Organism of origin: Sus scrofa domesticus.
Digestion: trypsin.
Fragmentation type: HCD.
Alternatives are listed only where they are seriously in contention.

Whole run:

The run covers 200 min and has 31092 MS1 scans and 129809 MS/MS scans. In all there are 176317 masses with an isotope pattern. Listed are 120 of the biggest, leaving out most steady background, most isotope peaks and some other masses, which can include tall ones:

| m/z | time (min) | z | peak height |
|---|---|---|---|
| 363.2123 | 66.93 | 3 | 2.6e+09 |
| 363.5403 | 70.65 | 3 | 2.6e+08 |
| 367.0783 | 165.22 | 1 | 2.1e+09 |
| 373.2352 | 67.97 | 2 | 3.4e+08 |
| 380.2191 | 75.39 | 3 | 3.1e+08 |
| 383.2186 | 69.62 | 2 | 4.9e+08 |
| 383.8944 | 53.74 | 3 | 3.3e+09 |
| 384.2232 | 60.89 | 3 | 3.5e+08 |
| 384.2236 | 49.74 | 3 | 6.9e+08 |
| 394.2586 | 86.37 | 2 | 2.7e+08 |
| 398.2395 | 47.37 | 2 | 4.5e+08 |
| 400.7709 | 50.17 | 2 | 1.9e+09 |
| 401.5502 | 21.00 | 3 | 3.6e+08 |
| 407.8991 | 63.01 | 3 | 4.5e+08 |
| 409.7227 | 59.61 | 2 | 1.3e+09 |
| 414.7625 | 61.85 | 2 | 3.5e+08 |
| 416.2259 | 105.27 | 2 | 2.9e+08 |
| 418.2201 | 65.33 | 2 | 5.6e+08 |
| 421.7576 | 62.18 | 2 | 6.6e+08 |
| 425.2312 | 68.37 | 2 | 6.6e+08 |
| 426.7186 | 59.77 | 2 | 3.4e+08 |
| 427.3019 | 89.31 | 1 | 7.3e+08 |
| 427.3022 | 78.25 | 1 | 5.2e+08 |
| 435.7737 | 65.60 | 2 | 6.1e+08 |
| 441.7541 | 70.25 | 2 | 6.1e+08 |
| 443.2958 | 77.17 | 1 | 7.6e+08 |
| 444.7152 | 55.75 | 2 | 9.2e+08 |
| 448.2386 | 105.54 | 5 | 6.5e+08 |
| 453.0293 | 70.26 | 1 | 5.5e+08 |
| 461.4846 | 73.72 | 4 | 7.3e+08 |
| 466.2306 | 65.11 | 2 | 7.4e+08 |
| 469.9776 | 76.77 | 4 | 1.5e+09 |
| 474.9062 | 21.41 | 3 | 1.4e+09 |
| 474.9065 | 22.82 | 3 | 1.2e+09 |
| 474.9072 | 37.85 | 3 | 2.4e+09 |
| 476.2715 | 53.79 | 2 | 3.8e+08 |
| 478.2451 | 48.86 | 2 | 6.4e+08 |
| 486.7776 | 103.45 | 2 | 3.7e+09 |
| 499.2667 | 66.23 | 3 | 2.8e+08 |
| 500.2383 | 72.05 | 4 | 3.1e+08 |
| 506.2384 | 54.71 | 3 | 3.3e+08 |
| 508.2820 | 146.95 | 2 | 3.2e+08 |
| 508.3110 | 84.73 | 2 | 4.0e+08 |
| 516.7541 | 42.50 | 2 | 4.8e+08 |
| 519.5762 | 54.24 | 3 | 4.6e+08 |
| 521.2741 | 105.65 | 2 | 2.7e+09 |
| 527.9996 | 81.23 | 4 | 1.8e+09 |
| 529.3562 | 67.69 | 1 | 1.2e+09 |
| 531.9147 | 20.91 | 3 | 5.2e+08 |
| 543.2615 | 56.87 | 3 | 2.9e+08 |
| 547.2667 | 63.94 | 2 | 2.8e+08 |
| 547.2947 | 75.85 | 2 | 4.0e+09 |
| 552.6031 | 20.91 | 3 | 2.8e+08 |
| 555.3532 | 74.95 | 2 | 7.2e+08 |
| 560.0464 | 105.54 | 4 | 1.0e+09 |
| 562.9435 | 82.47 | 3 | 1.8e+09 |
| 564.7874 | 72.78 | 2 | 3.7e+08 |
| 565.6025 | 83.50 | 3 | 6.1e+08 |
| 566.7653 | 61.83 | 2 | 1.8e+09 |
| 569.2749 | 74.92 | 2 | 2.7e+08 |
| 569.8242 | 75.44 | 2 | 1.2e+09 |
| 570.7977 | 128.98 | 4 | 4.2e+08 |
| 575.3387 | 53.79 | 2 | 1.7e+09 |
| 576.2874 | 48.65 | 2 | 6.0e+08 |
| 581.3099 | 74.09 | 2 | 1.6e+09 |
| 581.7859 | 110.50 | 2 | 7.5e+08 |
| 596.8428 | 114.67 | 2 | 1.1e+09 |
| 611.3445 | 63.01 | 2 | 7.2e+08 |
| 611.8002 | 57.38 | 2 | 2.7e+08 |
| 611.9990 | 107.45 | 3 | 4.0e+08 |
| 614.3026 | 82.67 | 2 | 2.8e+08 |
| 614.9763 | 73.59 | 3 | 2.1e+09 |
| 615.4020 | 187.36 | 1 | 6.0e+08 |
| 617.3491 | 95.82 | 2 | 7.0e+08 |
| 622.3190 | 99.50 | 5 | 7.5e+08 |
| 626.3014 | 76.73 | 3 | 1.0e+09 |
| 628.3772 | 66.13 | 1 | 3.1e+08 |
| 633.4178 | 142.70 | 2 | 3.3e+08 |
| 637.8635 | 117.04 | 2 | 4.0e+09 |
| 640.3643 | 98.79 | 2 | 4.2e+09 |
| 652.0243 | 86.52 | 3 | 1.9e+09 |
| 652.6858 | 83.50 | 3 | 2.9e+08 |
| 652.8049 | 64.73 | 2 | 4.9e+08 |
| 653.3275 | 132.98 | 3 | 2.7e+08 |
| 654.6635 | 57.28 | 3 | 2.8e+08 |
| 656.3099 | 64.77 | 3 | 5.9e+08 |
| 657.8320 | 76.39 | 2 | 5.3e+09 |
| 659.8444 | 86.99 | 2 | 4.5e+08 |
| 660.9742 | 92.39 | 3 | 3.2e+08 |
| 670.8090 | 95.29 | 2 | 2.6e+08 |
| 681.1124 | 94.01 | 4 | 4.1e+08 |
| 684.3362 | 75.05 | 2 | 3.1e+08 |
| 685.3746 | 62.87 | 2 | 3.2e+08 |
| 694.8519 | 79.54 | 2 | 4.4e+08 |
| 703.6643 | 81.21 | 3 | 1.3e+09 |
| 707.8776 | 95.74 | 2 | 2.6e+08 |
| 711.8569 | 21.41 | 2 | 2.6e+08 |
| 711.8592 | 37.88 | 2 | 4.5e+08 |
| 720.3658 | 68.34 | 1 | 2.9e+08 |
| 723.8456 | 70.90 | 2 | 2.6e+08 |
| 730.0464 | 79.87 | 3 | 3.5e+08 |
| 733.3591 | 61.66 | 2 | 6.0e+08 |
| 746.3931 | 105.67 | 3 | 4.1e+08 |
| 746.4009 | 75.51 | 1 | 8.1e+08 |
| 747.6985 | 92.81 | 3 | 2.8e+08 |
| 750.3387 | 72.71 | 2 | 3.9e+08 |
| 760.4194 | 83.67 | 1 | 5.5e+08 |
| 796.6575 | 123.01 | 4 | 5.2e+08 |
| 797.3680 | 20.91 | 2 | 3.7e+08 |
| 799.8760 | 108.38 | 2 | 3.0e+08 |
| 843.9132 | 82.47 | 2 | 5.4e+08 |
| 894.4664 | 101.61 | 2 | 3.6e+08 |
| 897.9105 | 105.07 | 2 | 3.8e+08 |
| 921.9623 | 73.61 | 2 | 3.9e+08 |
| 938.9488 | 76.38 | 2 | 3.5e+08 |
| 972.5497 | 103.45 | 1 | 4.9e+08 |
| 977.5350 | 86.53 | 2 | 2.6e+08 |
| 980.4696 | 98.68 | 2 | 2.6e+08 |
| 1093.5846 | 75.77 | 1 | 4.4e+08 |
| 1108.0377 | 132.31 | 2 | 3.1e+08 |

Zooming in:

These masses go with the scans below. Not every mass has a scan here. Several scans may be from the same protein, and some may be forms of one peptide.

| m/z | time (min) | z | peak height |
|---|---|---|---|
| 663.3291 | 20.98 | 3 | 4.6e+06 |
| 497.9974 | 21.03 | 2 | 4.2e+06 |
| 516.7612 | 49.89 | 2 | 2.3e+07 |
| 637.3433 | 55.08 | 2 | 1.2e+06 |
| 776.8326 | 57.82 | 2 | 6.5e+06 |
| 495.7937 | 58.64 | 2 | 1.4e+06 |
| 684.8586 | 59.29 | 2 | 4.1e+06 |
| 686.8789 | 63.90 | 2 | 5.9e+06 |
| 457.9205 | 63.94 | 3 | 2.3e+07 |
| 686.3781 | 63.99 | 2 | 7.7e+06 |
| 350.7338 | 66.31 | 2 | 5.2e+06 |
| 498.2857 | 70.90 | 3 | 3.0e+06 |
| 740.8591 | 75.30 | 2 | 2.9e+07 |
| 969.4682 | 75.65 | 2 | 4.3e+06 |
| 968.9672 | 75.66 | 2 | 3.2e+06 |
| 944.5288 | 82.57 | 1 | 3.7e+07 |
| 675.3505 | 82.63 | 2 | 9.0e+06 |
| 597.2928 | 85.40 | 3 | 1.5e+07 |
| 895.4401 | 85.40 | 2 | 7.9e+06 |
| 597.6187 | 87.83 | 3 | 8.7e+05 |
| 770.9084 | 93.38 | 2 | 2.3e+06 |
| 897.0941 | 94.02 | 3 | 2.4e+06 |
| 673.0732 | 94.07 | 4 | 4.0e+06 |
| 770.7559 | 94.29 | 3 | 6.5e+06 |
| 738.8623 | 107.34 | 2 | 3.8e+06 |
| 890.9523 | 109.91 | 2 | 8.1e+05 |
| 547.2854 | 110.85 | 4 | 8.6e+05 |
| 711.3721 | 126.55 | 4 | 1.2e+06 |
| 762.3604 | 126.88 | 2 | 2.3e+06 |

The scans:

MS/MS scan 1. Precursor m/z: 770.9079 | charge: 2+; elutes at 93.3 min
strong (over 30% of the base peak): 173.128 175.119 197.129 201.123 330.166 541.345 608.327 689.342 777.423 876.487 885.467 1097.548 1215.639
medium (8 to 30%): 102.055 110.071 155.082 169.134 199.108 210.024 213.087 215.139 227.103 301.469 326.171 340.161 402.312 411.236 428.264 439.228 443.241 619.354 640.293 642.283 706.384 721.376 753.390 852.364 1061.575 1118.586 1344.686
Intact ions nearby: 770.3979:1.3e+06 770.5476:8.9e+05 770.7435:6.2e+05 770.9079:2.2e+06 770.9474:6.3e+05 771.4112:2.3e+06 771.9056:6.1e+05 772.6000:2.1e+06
Peptide: VPEPGGQVASPLFSR, 0.99
From: NADH dehydrogenase ubiquinone flavoprotein 3, mitochondrial isoform X1 (A0A480JTE4)
What each peak is: 175.119 = y1 +R; 619.354 = y5; 706.384 = y6 +S; 777.423 = y7 +A; 876.487 = y8 +V; 1061.575 = y10 +GQ; 1118.586 = y11 +G; 1215.639 = y12 +P; 608.327 = y12(2+); 1344.686 = y13 +E; 721.376 = y14(2+) +P; 197.129 = b2 +VP; 326.171 = b3 +E; 169.134 = a2; 340.161 = int(PGGQ); 439.228 = int(PGGQV); 102.055 = Imm-E

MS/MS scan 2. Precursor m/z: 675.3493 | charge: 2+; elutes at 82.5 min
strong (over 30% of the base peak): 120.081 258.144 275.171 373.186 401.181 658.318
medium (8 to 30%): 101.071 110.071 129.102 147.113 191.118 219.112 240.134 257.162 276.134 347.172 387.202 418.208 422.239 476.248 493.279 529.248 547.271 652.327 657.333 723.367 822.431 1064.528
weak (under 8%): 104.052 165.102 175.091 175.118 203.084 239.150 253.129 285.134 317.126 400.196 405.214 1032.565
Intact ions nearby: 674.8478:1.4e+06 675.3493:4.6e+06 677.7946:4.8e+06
Peptide: MANPLVAPYSASK via the M+1 peak, 0.90
From: 11-beta-hydroxysteroid dehydrogenase 1 (HSD11B1, A0A4X1TH26)
What each peak is: 147.113 = y1 +K; 652.327 = y6; 723.367 = y7 +A; 822.431 = y8 +V; 1032.565 = y10 +PL; 203.084 = b2 +MA; 317.126 = b3 +N; 129.102 = y1-H2O; 175.091 = a2; 104.052 = Imm-M

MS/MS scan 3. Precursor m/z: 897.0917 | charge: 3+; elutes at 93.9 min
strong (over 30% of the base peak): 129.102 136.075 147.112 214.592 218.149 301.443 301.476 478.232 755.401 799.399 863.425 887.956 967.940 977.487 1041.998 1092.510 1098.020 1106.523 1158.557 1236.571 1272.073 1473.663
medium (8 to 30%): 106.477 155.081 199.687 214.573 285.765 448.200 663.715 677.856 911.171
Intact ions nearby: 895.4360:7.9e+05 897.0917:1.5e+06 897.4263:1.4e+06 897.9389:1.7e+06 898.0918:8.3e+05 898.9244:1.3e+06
Peptide: LRQLEDERNSLQDQLDEEMEAK, 0.90
From: Myosin-11 (A0A480J705)
What each peak is: 147.112 = y1 +K; 218.149 = y2 +A; 478.232 = y4 +ME; 967.940 = y16(2+); 755.401 = b6; 677.856 = b11(2+); 799.399 = b13(2+) +QD; 863.425 = b14(2+) +Q; 977.487 = b16(2+) +LD; 1041.998 = b17(2+) +E; 1106.523 = b18(2+) +E; 1236.571 = b20(2+) +ME; 1272.073 = b21(2+) +A; 129.102 = y1-H2O; 1098.020 = b18-NH3(2+)

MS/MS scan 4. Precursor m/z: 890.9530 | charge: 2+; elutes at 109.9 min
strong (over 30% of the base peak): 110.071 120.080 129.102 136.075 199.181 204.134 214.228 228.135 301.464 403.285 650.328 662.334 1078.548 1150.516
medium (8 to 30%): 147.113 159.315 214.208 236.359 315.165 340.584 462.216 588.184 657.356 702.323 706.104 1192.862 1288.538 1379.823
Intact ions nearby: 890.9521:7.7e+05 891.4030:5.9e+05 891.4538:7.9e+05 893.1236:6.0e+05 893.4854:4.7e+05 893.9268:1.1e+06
Peptide: KLQDFASTVESLEEGK, 0.90
From: Myosin-11 (A0A480J705)
What each peak is: 147.113 = y1 +K; 204.134 = y2 +G; 462.216 = y4 +EE; 662.334 = y6 +SL; 129.102 = y1-H2O; 315.165 = y3-H2O; 120.080 = Imm-F

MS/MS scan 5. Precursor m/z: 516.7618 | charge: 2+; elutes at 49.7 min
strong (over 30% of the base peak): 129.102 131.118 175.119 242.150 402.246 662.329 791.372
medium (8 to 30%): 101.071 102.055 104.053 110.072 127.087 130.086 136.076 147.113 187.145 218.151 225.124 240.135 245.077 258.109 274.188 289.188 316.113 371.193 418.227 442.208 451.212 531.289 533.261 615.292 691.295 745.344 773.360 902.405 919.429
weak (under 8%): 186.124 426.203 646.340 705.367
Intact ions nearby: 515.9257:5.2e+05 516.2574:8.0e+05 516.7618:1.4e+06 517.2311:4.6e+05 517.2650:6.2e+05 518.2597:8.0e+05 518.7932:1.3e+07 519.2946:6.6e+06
Peptide: LQEMEGAVR, 0.99
From: Myosin-11 (A0A480J705)
What each peak is: 175.119 = y1 +R; 274.188 = y2 +V; 402.246 = y4 +GA; 531.289 = y5 +E; 662.329 = y6 +M; 791.372 = y7 +E; 919.429 = y8 +Q; 242.150 = b2 +LQ; 371.193 = b3 +E; 773.360 = y7-H2O; 902.405 = y8-NH3; 451.212 = y8-H2O(2+); 225.124 = b2-NH3; 258.109 = int(QE); 101.071 = Imm-Q; 102.055 = Imm-E; 104.053 = Imm-M

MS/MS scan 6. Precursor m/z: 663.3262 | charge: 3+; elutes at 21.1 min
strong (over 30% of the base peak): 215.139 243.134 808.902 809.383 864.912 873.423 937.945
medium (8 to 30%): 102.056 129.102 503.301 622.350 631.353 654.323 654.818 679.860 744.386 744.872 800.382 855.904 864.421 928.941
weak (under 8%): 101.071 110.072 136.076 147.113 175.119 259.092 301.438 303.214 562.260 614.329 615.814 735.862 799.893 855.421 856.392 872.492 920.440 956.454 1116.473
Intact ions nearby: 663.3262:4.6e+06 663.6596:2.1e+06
Peptide: LEEEEDRSQQLQAERK, 0.99
From: Myosin-11 (A0A480J705)
What each peak is: 147.113 = y1 +K; 303.214 = y2 +R; 631.353 = y5 +QAE; 872.492 = y7 +QL; 622.350 = y10(2+) +RSQ; 679.860 = y11(2+) +D; 744.386 = y12(2+) +E; 808.902 = y13(2+) +E; 873.423 = y14(2+) +E; 937.945 = y15(2+) +E; 243.134 = b2 +LE; 1116.473 = b9; 129.102 = y1-H2O; 614.329 = y5-NH3; 735.862 = y12-NH3(2+); 799.893 = y13-H2O(2+); 800.382 = y13-NH3(2+); 864.421 = y14-H2O(2+); 864.912 = y14-NH3(2+); 928.941 = y15-H2O(2+); 215.139 = a2; 259.092 = int(EE); 101.071 = Imm-Q; 102.056 = Imm-E

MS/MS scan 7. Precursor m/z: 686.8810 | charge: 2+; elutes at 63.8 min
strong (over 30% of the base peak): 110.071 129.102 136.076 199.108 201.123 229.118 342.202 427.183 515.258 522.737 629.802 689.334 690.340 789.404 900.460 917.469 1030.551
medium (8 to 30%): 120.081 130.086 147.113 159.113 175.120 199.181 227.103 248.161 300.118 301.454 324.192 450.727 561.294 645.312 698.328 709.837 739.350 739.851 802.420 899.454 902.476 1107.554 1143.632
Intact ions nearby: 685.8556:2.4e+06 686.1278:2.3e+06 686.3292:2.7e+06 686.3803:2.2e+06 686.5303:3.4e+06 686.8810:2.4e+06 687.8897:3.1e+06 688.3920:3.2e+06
Peptide: EVLLQVEEERK via the M+1 peak, 0.99
From: Myosin-11 (A0A480J705)
What each peak is: 147.113 = y1 +K; 561.294 = y4 +EER; 690.340 = y5 +E; 789.404 = y6 +V; 917.469 = y7 +Q; 1030.551 = y8 +L; 1143.632 = y9 +L; 229.118 = b2 +EV; 342.202 = b3 +L; 129.102 = y1-H2O; 130.086 = y1-NH3; 899.454 = y7-H2O; 450.727 = y7-NH3(2+); 324.192 = b3-H2O; 201.123 = a2; 900.460 = y7-H2O 13C

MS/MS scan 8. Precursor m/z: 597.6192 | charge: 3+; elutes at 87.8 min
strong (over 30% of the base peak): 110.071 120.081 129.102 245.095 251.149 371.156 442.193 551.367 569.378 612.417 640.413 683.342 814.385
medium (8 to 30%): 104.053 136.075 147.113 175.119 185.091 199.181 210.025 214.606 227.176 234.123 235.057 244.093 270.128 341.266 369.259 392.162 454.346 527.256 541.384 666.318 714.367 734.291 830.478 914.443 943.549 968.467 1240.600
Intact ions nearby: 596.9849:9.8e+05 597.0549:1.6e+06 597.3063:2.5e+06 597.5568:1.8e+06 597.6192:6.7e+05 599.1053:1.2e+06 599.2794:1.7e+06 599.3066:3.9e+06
Peptide: KLEDDILVMDDQNN[+0.9840]K, 0.35; else KLEDDILVMDDQN[+0.9840]NK, 0.10
The fragments leave the site open.
From: Myosin-11 (A0A480J705), if the peptide is right
What each peak is (top candidate): 147.113 = y1 +K; 734.291 = y6; 714.367 = b6; 129.102 = y1-H2O; 104.053 = Imm-M

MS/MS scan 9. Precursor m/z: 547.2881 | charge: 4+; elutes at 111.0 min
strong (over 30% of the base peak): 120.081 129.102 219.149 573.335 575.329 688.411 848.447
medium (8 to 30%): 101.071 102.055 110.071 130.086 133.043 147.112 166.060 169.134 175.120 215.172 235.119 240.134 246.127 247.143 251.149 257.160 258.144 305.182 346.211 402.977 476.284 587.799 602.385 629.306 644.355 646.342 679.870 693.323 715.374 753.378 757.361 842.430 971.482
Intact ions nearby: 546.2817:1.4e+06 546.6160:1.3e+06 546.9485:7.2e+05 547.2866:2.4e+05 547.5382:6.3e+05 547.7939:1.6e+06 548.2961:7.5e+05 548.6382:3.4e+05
Peptide: KEEELQAALSRLDDEIAQK, 0.90
From: Myosin-11 (A0A480J705)
What each peak is: 147.112 = y1 +K; 346.211 = y3 +AQ; 587.799 = y10(2+); 644.355 = y11(2+) +L; 679.870 = y12(2+) +A; 715.374 = y13(2+) +A; 258.144 = b2 +KE; 629.306 = b5 +EEL; 757.361 = b6 +Q; 129.102 = y1-H2O; 130.086 = y1-NH3; 257.160 = y2-H2O; 240.134 = b2-H2O; 101.071 = Imm-Q; 102.055 = Imm-E

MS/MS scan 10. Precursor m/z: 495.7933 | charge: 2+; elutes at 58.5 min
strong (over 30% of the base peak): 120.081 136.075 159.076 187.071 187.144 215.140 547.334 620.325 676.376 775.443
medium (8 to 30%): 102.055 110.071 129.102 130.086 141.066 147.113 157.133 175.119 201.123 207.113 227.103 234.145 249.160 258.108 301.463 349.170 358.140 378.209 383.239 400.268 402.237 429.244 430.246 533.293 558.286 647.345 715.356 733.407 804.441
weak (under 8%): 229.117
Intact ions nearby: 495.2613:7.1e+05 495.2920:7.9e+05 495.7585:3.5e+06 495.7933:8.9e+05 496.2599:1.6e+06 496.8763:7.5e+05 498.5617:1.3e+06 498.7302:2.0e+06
Peptide: TLVEFPRK via the M+1 peak, 0.99
From: NADH dehydrogenase ubiquinone flavoprotein 3, mitochondrial isoform X1 (A0A480JTE4)
What each peak is: 147.113 = y1 +K; 400.268 = y3 +PR; 547.334 = y4 +F; 676.376 = y5 +E; 775.443 = y6 +V; 215.140 = b2 +TL; 129.102 = y1-H2O; 130.086 = y1-NH3; 383.239 = y3-NH3; 187.144 = a2; 102.055 = Imm-E; 120.081 = Imm-F

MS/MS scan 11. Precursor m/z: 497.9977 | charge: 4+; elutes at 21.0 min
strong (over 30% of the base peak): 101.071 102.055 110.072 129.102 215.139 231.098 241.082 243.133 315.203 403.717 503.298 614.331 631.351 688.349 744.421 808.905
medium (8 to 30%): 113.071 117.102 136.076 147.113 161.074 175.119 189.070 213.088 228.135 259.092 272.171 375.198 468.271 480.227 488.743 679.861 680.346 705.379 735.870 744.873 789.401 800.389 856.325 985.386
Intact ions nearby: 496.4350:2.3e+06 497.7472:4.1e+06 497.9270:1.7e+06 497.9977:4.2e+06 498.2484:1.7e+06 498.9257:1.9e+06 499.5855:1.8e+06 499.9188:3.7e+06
Peptide: LEEEEDRSQQLQAERK via the M+1 peak, 0.90
From: Myosin-11 (A0A480J705)
What each peak is: 147.113 = y1 +K; 503.298 = y4 +AER; 631.351 = y5 +Q; 679.861 = y11(2+); 808.905 = y13(2+) +EE; 243.133 = b2 +LE; 129.102 = y1-H2O; 614.331 = y5-NH3; 735.870 = y12-NH3(2+); 800.389 = y13-NH3(2+); 215.139 = a2; 101.071 = Imm-Q; 102.055 = Imm-E

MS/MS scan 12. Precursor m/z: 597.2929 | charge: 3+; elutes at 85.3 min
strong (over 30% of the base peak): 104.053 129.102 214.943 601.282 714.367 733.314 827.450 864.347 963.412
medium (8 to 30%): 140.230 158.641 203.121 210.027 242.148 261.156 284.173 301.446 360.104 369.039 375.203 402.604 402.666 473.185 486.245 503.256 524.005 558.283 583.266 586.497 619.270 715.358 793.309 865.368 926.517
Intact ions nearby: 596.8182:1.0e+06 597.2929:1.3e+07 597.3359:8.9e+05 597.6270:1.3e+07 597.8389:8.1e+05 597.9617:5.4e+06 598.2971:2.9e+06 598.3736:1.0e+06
Peptide: KLEDDILVMDDQNNK, 0.99
From: Myosin-11 (A0A480J705)
What each peak is: 261.156 = y2 +NK; 375.203 = y3 +N; 503.256 = y4 +Q; 733.314 = y6 +DD; 864.347 = y7 +M; 963.412 = y8 +V; 601.282 = b5; 714.367 = b6 +I; 827.450 = b7 +L; 926.517 = b8 +V; 129.102 = y1-H2O; 583.266 = b5-H2O; 360.104 = int(EDD); 473.185 = int(LEDD); 104.053 = Imm-M

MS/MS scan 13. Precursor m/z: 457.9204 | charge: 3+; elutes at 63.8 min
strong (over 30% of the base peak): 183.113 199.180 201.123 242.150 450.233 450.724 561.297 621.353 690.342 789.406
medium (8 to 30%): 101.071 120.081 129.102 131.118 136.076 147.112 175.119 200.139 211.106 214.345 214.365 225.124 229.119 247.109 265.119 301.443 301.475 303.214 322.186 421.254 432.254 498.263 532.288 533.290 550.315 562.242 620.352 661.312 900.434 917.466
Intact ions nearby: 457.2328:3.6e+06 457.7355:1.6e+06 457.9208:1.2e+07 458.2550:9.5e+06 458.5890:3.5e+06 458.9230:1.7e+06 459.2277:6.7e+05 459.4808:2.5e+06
Peptide: EVLLQVEEERK, 0.99
From: Myosin-11 (A0A480J705)
What each peak is: 147.112 = y1 +K; 303.214 = y2 +R; 432.254 = y3 +E; 561.297 = y4 +E; 690.342 = y5 +E; 789.406 = y6 +V; 917.466 = y7 +Q; 229.119 = b2 +EV; 129.102 = y1-H2O; 900.434 = y7-NH3; 450.233 = y7-H2O(2+); 450.724 = y7-NH3(2+); 211.106 = b2-H2O; 201.123 = a2; 242.150 = int(LQ); 101.071 = Imm-Q

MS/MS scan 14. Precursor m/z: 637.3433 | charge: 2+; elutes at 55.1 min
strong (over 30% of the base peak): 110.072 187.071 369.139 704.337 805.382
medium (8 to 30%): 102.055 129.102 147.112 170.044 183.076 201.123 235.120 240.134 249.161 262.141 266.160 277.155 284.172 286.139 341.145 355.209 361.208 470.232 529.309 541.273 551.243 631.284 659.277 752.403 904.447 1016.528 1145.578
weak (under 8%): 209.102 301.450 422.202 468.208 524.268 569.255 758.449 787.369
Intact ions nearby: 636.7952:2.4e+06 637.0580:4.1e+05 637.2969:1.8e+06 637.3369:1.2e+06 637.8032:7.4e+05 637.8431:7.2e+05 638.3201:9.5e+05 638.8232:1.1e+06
Peptide: KEEELQAALSR, 0.85
From: Myosin-11 (A0A480J705)
What each peak is: 758.449 = y7; 1016.528 = y9 +EE; 1145.578 = y10 +E; 240.134 = b2-H2O; 541.273 = b10-H2O(2+); 102.055 = Imm-E

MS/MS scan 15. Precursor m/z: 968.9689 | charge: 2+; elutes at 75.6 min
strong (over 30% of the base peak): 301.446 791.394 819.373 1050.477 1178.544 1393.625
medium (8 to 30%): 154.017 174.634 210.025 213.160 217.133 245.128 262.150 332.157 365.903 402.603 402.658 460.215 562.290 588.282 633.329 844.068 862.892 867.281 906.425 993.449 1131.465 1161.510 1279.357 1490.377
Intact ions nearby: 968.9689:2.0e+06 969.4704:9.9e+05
Peptide: VLSPFSQQGSDSAATQASR, 0.99
From: NADH dehydrogenase ubiquinone flavoprotein 3, mitochondrial isoform X1 (A0A480JTE4)
What each peak is: 262.150 = y2 +SR; 562.290 = y5 +TQA; 633.329 = y6 +A; 791.394 = y8 +SA; 906.425 = y9 +D; 993.449 = y10 +S; 1050.477 = y11 +G; 1178.544 = y12 +Q; 1393.625 = y14 +SQ; 819.373 = y16(2+) +PF; 862.892 = y17(2+) +S; 213.160 = b2 +VL; 245.128 = y2-NH3; 1161.510 = y12-NH3; 332.157 = int(SPF); 460.215 = int(PFSQ)

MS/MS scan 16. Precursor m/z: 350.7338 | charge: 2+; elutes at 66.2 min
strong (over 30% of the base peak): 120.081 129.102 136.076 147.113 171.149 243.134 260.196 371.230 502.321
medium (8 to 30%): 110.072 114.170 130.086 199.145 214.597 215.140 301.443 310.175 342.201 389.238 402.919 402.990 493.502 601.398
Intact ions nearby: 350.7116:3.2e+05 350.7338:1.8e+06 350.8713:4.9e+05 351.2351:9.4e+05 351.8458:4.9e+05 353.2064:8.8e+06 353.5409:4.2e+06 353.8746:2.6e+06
Peptide: VVISALV, 0.95
From: Uncharacterized protein (A0A8D0K307)
What each peak is: 389.238 = y4; 502.321 = y5 +I; 601.398 = y6 +V; 199.145 = b2 +VV; 371.230 = y4-H2O; 171.149 = a2

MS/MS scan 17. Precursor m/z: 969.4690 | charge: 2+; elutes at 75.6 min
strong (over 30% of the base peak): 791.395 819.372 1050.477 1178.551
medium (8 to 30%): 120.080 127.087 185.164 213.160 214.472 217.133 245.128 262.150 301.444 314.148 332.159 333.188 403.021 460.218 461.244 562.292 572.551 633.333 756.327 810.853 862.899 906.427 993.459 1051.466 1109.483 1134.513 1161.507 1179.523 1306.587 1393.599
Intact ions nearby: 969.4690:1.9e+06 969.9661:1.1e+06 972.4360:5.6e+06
Peptide: VLSPFSQQGSDSAATQASR via the M+1 peak, 0.99
From: NADH dehydrogenase ubiquinone flavoprotein 3, mitochondrial isoform X1 (A0A480JTE4)
What each peak is: 262.150 = y2 +SR; 333.188 = y3 +A; 461.244 = y4 +Q; 562.292 = y5 +T; 633.333 = y6 +A; 791.395 = y8 +SA; 906.427 = y9 +D; 993.459 = y10 +S; 1050.477 = y11 +G; 1178.551 = y12 +Q; 1306.587 = y13 +Q; 819.372 = y16(2+) +PFS; 862.899 = y17(2+) +S; 213.160 = b2 +VL; 245.128 = y2-NH3; 1161.507 = y12-NH3; 810.853 = y16-NH3(2+); 185.164 = a2; 314.148 = int(SPF-H2O); 332.159 = int(SPF); 460.218 = int(PFSQ); 120.080 = Imm-F

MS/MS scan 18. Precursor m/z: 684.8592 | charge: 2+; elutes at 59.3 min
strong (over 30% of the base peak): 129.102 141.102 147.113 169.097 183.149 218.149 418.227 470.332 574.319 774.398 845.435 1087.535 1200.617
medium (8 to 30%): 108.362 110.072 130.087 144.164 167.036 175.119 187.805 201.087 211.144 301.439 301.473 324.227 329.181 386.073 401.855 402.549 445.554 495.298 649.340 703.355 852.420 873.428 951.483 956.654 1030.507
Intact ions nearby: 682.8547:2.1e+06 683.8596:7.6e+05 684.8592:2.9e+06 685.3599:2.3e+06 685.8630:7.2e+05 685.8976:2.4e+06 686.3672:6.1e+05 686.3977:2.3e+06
Peptide: APLGGQAAEGVAEAK, 0.99
From: NADH dehydrogenase ubiquinone flavoprotein 3, mitochondrial isoform X1 (A0A480JTE4)
What each peak is: 147.113 = y1 +K; 218.149 = y2 +A; 418.227 = y4 +AE; 574.319 = y6 +GV; 703.355 = y7 +E; 774.398 = y8 +A; 845.435 = y9 +A; 1030.507 = y11 +GQ; 1087.535 = y12 +G; 1200.617 = y13 +L; 649.340 = y14(2+) +P; 169.097 = b2 +AP; 852.420 = b10; 951.483 = b11 +V; 129.102 = y1-H2O; 130.087 = y1-NH3; 329.181 = y3-H2O; 141.102 = a2; 183.149 = int(PL-CO); 201.087 = int(AE); 211.144 = int(PL)

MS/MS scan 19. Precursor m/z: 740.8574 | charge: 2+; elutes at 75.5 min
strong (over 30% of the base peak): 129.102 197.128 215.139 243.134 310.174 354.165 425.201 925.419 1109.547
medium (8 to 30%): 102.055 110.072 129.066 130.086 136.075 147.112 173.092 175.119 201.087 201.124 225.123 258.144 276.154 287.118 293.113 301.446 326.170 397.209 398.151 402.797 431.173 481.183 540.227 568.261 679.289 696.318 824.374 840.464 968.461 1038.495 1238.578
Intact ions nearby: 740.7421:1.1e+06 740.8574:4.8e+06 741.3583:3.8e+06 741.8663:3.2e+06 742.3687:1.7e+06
Peptide: EIEALTQQYEEK, 0.90
From: Myosin-11 (A0A480J705)
What each peak is: 147.112 = y1 +K; 276.154 = y2 +E; 568.261 = y4 +YE; 696.318 = y5 +Q; 824.374 = y6 +Q; 925.419 = y7 +T; 1038.495 = y8 +L; 1109.547 = y9 +A; 1238.578 = y10 +E; 243.134 = b2 +EI; 129.102 = y1-H2O; 130.086 = y1-NH3; 258.144 = y2-H2O; 679.289 = y5-NH3; 225.123 = b2-H2O; 354.165 = b3-H2O; 425.201 = b4-H2O; 102.055 = a1; 215.139 = a2; 173.092 = int(EA-CO); 201.087 = int(EA); 293.113 = int(YE); 136.075 = Imm-Y

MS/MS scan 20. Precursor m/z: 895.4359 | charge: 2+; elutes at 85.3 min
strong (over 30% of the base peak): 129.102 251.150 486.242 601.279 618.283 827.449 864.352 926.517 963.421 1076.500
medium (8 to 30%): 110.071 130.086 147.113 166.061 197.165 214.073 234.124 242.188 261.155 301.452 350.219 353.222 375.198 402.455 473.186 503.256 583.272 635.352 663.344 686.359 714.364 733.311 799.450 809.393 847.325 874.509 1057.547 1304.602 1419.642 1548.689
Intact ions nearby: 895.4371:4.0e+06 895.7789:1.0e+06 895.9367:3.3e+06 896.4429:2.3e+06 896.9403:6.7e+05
Same neutral mass as scan 12, at another charge and at about the same time. Recurring here: scan 12's b7, b8, y2, y3, y4, y6, y7 and y8.
Peptide: KLEDDILVMDDQNNK, 0.99
From: Myosin-11 (A0A480J705)
What each peak is: 147.113 = y1 +K; 261.155 = y2 +N; 375.198 = y3 +N; 503.256 = y4 +Q; 618.283 = y5 +D; 733.311 = y6 +D; 864.352 = y7 +M; 963.421 = y8 +V; 1076.500 = y9 +L; 1304.602 = y11 +DI; 1419.642 = y12 +D; 1548.689 = y13 +E; 242.188 = b2 +KL; 601.279 = b5 +EDD; 714.364 = b6 +I; 827.449 = b7 +L; 926.517 = b8 +V; 1057.547 = b9 +M; 129.102 = y1-H2O; 130.086 = y1-NH3; 847.325 = y7-NH3; 353.222 = b3-H2O; 583.272 = b5-H2O; 799.450 = a7; 473.186 = int(LEDD)

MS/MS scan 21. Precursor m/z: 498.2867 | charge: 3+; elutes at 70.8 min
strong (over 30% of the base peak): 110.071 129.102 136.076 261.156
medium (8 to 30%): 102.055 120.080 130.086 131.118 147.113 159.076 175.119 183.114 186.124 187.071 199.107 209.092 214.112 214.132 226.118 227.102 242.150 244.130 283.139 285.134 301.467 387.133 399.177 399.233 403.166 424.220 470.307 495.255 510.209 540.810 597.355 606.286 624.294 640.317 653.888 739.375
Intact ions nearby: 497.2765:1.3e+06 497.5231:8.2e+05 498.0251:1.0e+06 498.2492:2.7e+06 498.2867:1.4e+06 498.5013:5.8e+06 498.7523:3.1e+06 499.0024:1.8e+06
Peptide: GELLEGRPLVQGPK, 0.90
From: NADH dehydrogenase ubiquinone flavoprotein 3, mitochondrial isoform X1 (A0A480JTE4)
What each peak is: 147.113 = y1 +K; 540.810 = y10(2+); 597.355 = y11(2+) +L; 653.888 = y12(2+) +L; 187.071 = b2 +GE; 129.102 = y1-H2O; 130.086 = y1-NH3; 159.076 = a2; 102.055 = Imm-E

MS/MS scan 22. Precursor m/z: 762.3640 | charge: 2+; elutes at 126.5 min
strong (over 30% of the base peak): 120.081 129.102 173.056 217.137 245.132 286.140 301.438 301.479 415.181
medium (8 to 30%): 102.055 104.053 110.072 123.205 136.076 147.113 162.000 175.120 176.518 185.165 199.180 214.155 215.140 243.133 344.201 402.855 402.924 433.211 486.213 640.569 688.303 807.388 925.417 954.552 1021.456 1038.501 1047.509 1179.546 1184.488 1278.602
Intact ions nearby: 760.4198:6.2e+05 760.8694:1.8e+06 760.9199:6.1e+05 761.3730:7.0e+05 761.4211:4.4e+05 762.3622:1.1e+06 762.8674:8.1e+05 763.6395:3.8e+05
Against scan 19, this peptide measures about 43.01 Da heavier. Shared peaks include that scan's y1, y7 and y8. Moved by the same mass: scan 19's b2 to 286.140.
Peptide: [+43.0058]-EIEALTQQYEEK, 0.90
From: Myosin-11 (A0A480J705)
What each peak is: 147.113 = y1 +K; 925.417 = y7; 1038.501 = y8 +L; 173.056 = b1 +[+43.0058]-E; 286.140 = b2 +I; 415.181 = b3 +E; 486.213 = b4 +A; 129.102 = y1-H2O; 102.055 = Imm-E; 136.076 = Imm-Y

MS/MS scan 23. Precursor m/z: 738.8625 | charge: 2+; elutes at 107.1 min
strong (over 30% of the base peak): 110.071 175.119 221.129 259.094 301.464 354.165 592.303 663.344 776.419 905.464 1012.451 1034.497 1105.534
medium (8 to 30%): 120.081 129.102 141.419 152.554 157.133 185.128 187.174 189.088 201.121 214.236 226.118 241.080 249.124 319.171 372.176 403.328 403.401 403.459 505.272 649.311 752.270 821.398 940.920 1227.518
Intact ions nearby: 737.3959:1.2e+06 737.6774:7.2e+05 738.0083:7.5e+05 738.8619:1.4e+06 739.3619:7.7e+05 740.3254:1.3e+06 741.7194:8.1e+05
Peptide: EELAEELASSVSGR, 0.99
From: Myosin-11 (A0A480J705)
What each peak is: 175.119 = y1 +R; 319.171 = y3 +SG; 505.272 = y5 +SV; 592.303 = y6 +S; 663.344 = y7 +A; 776.419 = y8 +L; 905.464 = y9 +E; 1034.497 = y10 +E; 1105.534 = y11 +A; 259.094 = b2 +EE; 372.176 = b3 +L; 241.080 = b2-H2O; 354.165 = b3-H2O; 157.133 = int(LA-CO); 185.128 = int(LA)

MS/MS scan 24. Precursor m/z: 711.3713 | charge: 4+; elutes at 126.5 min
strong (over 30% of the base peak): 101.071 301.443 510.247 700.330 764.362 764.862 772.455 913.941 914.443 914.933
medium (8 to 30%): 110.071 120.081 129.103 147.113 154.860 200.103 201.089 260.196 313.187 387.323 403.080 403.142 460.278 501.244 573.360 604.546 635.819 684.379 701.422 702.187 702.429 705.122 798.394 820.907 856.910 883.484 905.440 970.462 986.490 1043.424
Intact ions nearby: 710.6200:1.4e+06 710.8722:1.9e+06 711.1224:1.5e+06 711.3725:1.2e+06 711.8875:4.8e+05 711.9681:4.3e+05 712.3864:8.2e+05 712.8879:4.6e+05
Peptide: RKLEGEASDFHEQIADLQAQIAELK via the M+3 peak, 0.98
From: Myosin-11 (A0A480J705)
What each peak is: 147.113 = y1 +K; 260.196 = y2 +L; 460.278 = y4 +AE; 573.360 = y5 +I; 701.422 = y6 +Q; 772.455 = y7 +A; 986.490 = b9; 635.819 = b11(2+) +FH; 700.330 = b12(2+) +E; 764.362 = b13(2+) +Q; 820.907 = b14(2+) +I; 913.941 = b16(2+) +AD; 970.462 = b17(2+) +L; 129.103 = y1-H2O; 883.484 = y8-NH3; 905.440 = b16-NH3(2+); 200.103 = int(QA); 201.089 = int(EA); 313.187 = int(QIA); 403.142 = int(EASD); 101.071 = Imm-Q; 110.071 = Imm-H; 120.081 = Imm-F; 702.429 = y6 13C; 764.862 = b13(2+) 13C; 914.443 = b16(2+) 13C

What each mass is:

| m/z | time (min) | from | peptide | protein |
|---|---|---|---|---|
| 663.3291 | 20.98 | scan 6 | LEEEEDRSQQLQAERK | Myosin-11 (A0A480J705) |
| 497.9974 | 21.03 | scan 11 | LEEEEDRSQQLQAERK via the M+1 peak | Myosin-11 (A0A480J705) |
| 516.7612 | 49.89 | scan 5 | LQEMEGAVR | Myosin-11 (A0A480J705) |
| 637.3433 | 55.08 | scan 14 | KEEELQAALSR | Myosin-11 (A0A480J705) |
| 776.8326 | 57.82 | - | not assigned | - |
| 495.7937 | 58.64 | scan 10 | TLVEFPRK via the M+1 peak | NADH dehydrogenase ubiquinone flavoprotein 3, mitochondrial isoform X1 (A0A480JTE4) |
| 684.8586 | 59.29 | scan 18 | APLGGQAAEGVAEAK | NADH dehydrogenase ubiquinone flavoprotein 3, mitochondrial isoform X1 (A0A480JTE4) |
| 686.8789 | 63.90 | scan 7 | EVLLQVEEERK via the M+1 peak | Myosin-11 (A0A480J705) |
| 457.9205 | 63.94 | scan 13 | EVLLQVEEERK | Myosin-11 (A0A480J705) |
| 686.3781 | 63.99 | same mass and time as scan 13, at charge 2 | EVLLQVEEERK | Myosin-11 (A0A480J705) |
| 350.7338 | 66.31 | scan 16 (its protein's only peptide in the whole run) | VVISALV | Uncharacterized protein (A0A8D0K307) (rests on one peptide) |
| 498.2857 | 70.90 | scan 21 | GELLEGRPLVQGPK | NADH dehydrogenase ubiquinone flavoprotein 3, mitochondrial isoform X1 (A0A480JTE4) |
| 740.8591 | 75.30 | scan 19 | EIEALTQQYEEK | Myosin-11 (A0A480J705) |
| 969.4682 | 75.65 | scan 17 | VLSPFSQQGSDSAATQASR via the M+1 peak | NADH dehydrogenase ubiquinone flavoprotein 3, mitochondrial isoform X1 (A0A480JTE4) |
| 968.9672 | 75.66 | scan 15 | VLSPFSQQGSDSAATQASR | NADH dehydrogenase ubiquinone flavoprotein 3, mitochondrial isoform X1 (A0A480JTE4) |
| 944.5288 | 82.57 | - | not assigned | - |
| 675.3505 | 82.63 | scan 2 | MANPLVAPYSASK via the M+1 peak | HSD11B1 |
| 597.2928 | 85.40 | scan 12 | KLEDDILVMDDQNNK | Myosin-11 (A0A480J705) |
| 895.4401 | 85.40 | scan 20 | KLEDDILVMDDQNNK | Myosin-11 (A0A480J705) |
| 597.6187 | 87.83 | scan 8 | KLEDDILVMDDQNN[+0.9840]K (only a guess) | Myosin-11 (A0A480J705), if the peptide is right |
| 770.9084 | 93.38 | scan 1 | VPEPGGQVASPLFSR | NADH dehydrogenase ubiquinone flavoprotein 3, mitochondrial isoform X1 (A0A480JTE4) |
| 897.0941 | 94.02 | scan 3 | LRQLEDERNSLQDQLDEEMEAK | Myosin-11 (A0A480J705) |
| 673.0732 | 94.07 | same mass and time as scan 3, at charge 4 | LRQLEDERNSLQDQLDEEMEAK | Myosin-11 (A0A480J705) |
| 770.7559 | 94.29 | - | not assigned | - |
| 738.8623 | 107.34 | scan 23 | EELAEELASSVSGR | Myosin-11 (A0A480J705) |
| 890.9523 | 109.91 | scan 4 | KLQDFASTVESLEEGK | Myosin-11 (A0A480J705) |
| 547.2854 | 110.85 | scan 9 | KEEELQAALSRLDDEIAQK | Myosin-11 (A0A480J705) |
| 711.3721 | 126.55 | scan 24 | RKLEGEASDFHEQIADLQAQIAELK via the M+3 peak | Myosin-11 (A0A480J705) |
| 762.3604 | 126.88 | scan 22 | [+43.0058]-EIEALTQQYEEK | Myosin-11 (A0A480J705) |

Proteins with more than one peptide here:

- Scans 1, 10, 15, 17, 18 and 21: 5 peptides of NADH dehydrogenase ubiquinone flavoprotein 3, mitochondrial isoform X1 (A0A480JTE4). These scans cover residues 120-146 and 336-379 of its 471 residues.
- Scans 3, 4, 5, 6, 7, 9, 11, 12, 13, 14, 19, 20, 22, 23 and 24: 11 peptides of Myosin-11 (A0A480J705). These scans cover residues 924-939, 975-989, 1051-1075, 1081-1099, 1331-1352, 1372-1387, 1393-1404, 1704-1717, 1794-1802 and 1846-1856 of its 1965 residues. Scan 8 may belong here too.